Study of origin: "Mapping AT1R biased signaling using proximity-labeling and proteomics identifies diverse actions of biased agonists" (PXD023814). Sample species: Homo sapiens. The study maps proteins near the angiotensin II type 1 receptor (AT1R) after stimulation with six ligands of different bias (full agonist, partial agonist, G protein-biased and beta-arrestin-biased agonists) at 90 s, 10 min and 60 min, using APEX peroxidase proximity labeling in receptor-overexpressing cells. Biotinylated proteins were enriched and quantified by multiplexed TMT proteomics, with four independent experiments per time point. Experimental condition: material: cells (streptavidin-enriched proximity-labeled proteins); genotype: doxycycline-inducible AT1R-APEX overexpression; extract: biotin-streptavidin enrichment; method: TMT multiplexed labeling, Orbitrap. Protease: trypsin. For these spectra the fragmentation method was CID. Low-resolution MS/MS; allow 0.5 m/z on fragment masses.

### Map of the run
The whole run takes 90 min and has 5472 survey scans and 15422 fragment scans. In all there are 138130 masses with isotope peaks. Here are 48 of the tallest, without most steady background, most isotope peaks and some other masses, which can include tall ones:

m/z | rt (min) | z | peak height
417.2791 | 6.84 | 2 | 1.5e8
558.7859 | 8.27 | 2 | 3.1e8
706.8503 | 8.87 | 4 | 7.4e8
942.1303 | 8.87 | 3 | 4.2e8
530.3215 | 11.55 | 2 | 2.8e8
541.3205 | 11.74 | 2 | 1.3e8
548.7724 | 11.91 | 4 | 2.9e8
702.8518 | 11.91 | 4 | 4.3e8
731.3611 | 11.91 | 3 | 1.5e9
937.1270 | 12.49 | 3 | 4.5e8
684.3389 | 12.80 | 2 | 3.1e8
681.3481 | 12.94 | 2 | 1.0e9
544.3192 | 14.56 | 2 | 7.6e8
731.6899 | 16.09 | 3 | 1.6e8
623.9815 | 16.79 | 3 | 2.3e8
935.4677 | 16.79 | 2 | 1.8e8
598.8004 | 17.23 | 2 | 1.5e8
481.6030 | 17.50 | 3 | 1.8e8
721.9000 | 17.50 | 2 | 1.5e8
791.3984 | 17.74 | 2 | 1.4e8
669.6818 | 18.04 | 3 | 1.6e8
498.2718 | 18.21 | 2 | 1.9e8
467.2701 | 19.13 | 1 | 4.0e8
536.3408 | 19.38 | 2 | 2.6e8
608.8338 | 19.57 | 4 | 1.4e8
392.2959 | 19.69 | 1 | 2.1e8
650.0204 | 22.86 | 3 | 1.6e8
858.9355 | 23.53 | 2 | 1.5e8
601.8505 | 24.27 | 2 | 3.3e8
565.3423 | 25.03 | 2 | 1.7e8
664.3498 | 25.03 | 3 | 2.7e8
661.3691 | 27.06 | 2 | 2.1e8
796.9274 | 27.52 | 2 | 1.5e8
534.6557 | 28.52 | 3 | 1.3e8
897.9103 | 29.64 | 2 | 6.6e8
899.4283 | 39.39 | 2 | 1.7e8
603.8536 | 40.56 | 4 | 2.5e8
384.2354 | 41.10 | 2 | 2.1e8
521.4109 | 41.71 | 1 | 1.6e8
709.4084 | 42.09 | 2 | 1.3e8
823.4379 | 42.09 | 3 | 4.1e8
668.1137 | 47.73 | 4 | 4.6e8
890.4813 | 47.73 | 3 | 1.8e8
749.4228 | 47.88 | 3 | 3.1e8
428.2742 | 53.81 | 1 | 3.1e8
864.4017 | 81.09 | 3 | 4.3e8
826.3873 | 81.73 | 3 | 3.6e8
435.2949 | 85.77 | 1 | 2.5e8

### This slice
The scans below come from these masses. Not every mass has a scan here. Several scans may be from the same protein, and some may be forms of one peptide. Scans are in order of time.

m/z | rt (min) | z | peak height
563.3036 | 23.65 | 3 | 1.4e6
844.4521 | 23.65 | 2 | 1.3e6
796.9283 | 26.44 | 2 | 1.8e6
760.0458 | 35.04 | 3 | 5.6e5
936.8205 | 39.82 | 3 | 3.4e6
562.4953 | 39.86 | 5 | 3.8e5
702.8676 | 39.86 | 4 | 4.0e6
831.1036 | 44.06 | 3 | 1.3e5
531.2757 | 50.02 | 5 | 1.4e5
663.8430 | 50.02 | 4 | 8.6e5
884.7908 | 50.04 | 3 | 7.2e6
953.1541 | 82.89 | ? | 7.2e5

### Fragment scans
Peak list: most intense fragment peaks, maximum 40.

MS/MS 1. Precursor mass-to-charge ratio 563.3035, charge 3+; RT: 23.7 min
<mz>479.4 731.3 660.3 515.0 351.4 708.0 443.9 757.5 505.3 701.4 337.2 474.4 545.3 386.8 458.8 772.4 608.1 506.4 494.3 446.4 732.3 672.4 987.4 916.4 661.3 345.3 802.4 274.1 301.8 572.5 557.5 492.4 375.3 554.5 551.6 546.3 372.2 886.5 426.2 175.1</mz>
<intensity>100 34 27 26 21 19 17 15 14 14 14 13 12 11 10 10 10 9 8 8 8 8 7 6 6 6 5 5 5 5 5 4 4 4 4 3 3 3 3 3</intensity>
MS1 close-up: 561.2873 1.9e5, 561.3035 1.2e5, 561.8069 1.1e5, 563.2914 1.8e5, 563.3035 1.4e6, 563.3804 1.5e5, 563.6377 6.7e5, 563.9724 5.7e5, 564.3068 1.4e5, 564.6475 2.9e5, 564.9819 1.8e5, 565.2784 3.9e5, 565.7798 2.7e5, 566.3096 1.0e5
Fragment matches:
ion	m/z
y1 +R	175.1
y2 +V	274.1
y3 +A	345.3
y4 +E	474.4
y5 +A	545.3
y6 +D	660.3
y7 +A	731.3
y8 +A	802.4
y9 +N	916.4
y9++	458.8
y10 +A	987.4
y10++	494.3
b2 +[+229.1629]-FQ	505.3
b4 +PV	701.4
b4++	351.4
b5 +A	772.4
b5++	386.8
b6 +N	886.5
b6++	443.9
b7++ +A	479.4
b8++ +A	515.0
b9++ +D	572.5
b10++ +A	608.1
b11++ +E	672.4
b12++ +A	708.0
b13++ +V	757.5
y5 isotope	546.3
y6 isotope	661.3
y7 isotope	732.3
Best hit: [+229.1629]-FQPVANAADAEAVR
Confidence: 99%
Protein: Insulin receptor substrate 4 (IRS4, O14654)

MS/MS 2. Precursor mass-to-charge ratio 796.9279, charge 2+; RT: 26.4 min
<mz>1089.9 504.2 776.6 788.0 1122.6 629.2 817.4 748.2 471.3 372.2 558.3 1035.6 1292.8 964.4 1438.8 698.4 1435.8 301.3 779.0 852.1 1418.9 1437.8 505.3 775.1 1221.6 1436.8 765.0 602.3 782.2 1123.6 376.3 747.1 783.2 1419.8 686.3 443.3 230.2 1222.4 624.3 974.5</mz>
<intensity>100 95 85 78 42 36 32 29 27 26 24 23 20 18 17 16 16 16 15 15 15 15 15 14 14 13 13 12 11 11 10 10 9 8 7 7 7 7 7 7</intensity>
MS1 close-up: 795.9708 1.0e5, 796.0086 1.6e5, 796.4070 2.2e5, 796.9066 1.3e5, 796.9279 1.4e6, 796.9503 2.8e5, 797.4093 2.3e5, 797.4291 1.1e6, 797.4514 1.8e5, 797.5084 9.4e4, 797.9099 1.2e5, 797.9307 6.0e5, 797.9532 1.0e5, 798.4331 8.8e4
Fragment matches:
ion	m/z
y4	504.2
y7 +PTD	817.4
y8 +F	964.4
y9 +A	1035.6
y10 +S	1122.6
y11 +V	1221.6
y12 +A	1292.8
b1 +[+229.1629]-A	301.3
b2 +A	372.2
b3 +V	471.3
b4 +S	558.3
b5 +A	629.2
b6 +F	776.6
b8 +PT	974.5
b12	1418.9
a3	443.3
y5-NH3 or y11-H2O++	602.3
p-H2O++	788.0
y4 isotope	505.3
y10 isotope	1123.6
y11 isotope	1222.4
b12 isotope	1419.8
Best hit: [+229.1629]-AAVSAFPTDSLER
Confidence: 99%
Protein: Insulin receptor substrate 4 (IRS4, O14654)

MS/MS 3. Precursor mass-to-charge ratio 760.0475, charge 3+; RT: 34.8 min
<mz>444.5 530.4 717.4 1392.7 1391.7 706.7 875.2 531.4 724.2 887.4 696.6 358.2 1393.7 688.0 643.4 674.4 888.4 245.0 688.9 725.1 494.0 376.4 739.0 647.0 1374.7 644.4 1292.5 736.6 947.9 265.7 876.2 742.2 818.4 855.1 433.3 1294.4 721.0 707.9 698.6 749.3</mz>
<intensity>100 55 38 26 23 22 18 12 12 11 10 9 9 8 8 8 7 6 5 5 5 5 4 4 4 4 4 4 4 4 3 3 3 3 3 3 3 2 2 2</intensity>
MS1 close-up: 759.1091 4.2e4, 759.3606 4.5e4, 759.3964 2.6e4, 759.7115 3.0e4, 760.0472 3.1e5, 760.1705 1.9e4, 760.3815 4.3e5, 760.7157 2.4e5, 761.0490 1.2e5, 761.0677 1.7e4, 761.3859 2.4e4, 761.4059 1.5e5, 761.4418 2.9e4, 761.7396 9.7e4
Fragment matches:
ion	m/z
y1 +K[+229.1629]	376.4
y2 +G	433.3
y3 +P	530.4
y3++	265.7
y4 +L	643.4
y6 +PM[+15.9949]	887.4
y6++	444.5
y7++ +V	494.0
y13++	855.1
b12	1292.5
b12++	647.0
b13 +V	1391.7
b13++	696.6
b15++ +PM[+15.9949]	818.4
b16++ +L	875.2
y1-H2O	358.2
y10-H2O++	674.4
b13-NH3	1374.7
y3 isotope	531.4
y4 isotope	644.4
y6 isotope	888.4
b13 isotope	1392.7
Best hit: SSPLGQNDNSEYVPM[+15.9949]LPGK[+229.1629]
Confidence: 90%
Protein: Insulin receptor substrate 4 (IRS4, O14654)

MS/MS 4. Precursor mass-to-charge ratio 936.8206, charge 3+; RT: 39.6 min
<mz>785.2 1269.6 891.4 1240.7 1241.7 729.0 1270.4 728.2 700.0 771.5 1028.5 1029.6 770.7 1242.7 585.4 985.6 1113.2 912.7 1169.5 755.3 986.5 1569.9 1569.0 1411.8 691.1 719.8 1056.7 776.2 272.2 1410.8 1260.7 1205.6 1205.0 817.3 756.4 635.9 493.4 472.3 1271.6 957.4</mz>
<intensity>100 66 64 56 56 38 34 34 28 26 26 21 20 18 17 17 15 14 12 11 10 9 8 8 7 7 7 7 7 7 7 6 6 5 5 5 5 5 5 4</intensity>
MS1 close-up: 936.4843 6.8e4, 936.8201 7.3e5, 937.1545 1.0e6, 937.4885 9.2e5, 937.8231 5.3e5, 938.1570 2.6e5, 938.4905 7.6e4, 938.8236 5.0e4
Fragment matches:
ion	m/z
y2 +PR	272.2
y4 +AE	472.3
y5 +I	585.4
y7 +GI	755.3
y9 +SW	1028.5
y11 +PD	1240.7
y13 +GL	1410.8
y17++	912.7
b5	817.3
b7 +PA	985.6
b7++	493.4
b10++ +PST	635.9
b11++ +Q	700.0
b12++ +G	728.2
b13 +L	1569.0
b13++	785.2
b15++ +PD	891.4
b21++	1205.0
b22++ +E	1269.6
a7	957.4
b9 or b20++	1169.5
y7 isotope	756.4
b7 isotope	986.5
y9 isotope	1029.6
b13 isotope	1569.9
Best hit: [+229.1629]-RESNTPAPSTQGLPDSWGIIAEPR
Confidence: 99%
Protein: Insulin receptor substrate 4 (IRS4, O14654)

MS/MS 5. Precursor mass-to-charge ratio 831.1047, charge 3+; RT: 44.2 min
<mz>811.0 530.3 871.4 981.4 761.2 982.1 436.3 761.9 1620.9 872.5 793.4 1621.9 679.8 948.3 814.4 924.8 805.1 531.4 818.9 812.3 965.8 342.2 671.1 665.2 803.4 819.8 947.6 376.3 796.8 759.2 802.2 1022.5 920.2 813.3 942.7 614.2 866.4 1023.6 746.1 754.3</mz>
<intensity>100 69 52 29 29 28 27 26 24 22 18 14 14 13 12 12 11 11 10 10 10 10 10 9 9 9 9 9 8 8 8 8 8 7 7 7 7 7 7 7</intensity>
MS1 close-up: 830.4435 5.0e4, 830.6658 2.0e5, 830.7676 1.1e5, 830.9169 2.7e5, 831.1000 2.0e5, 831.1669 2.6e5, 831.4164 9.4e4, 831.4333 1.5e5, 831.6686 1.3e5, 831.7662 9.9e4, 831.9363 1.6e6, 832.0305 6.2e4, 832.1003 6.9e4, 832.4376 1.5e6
Against scan 3, this peptide measures about 213.17 Da heavier. Recurring here: that scan's y1 and y3. Shifted by that mass, divided by the ion's charge: that scan's b15++ to 924.8, b16++ to 981.4.
Fragment matches:
ion	m/z
y1 +K[+229.1629]	376.3
y3 +PG	530.3
y6 +PML	871.4
y6++	436.3
b4	614.2
b11++	679.8
b12++ +Y	761.2
b13 +V	1620.9
b13++	811.0
b15++ +PM	924.8
b16++ +L	981.4
b11-H2O++ or b5	671.1
y3 isotope	531.4
y6 isotope	872.5
b13 isotope	1621.9
Best hit: [+229.1629]-SSPLGQNDNSEYVPMLPGK[+229.1629]
Confidence: 90%
Protein: Insulin receptor substrate 4 (IRS4, O14654)

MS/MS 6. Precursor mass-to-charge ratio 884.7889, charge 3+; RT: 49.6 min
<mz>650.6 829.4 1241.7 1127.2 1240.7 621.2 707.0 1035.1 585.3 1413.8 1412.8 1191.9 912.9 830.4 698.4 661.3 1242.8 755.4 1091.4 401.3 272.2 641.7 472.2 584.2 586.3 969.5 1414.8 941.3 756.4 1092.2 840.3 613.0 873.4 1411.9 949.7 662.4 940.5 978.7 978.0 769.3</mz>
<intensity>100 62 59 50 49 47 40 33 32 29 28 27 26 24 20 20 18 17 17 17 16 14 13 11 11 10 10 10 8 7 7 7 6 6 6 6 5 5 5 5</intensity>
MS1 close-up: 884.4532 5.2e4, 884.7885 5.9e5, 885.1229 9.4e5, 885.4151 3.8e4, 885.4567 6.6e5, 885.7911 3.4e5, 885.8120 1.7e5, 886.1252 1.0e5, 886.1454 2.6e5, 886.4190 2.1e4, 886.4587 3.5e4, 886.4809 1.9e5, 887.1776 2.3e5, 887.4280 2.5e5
Against scan 4, the neutral mass is about 156.10 Da lighter. Recurring here: that scan's y2, y4, y5, y7, y11 and y17++. Shifted by that mass, divided by the ion's charge: that scan's b5 to 661.3 (b4 here), b7 to 829.4 (b6 here), b12++ to 650.6 (b11++ here), b13 to 1412.8 (b12 here), b13++ to 707.0 (b12++ here).
Fragment matches:
ion	m/z
y2 +PR	272.2
y3 +E	401.3
y4 +A	472.2
y5 +I	585.3
y6 +I	698.4
y7 +G	755.4
y11	1240.7
y11++	621.2
y17++	912.9
b4	661.3
b6 +PA	829.4
b11++	650.6
b12 +L	1412.8
b12++	707.0
b16++	949.7
b17++ +G	978.0
b19++ +II	1091.4
b16-H2O++	940.5
b17-H2O++ or b17-NH3++	969.5
y5 isotope	586.3
b4 isotope	662.4
y7 isotope	756.4
b6 isotope	830.4
b12 isotope	1413.8
Best hit: [+229.1629]-ESNTPAPSTQGLPDSWGIIAEPR
Confidence: 99%
Protein: Insulin receptor substrate 4 (IRS4, O14654)

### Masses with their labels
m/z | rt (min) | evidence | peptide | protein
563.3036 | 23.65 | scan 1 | [+229.1629]-FQPVANAADAEAVR | IRS4
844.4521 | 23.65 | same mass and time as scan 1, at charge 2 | [+229.1629]-FQPVANAADAEAVR | IRS4
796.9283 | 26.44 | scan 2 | [+229.1629]-AAVSAFPTDSLER | IRS4
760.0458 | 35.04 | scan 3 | SSPLGQNDNSEYVPM[+15.9949]LPGK[+229.1629] | IRS4
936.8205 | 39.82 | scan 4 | [+229.1629]-RESNTPAPSTQGLPDSWGIIAEPR | IRS4
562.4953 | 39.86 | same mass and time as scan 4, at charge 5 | [+229.1629]-RESNTPAPSTQGLPDSWGIIAEPR | IRS4
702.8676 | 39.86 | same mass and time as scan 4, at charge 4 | [+229.1629]-RESNTPAPSTQGLPDSWGIIAEPR | IRS4
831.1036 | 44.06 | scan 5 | [+229.1629]-SSPLGQNDNSEYVPMLPGK[+229.1629] | IRS4
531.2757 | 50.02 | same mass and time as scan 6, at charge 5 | [+229.1629]-ESNTPAPSTQGLPDSWGIIAEPR | IRS4
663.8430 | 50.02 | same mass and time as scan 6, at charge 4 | [+229.1629]-ESNTPAPSTQGLPDSWGIIAEPR | IRS4
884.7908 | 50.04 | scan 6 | [+229.1629]-ESNTPAPSTQGLPDSWGIIAEPR | IRS4
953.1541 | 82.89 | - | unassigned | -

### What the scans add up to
- Scans 1, 2, 3, 4, 5 and 6: 5 peptides of Insulin receptor substrate 4 (IRS4, O14654). These scans cover residues 817-835, 929-952, 1098-1110 and 1163-1176 of its 1257 residues.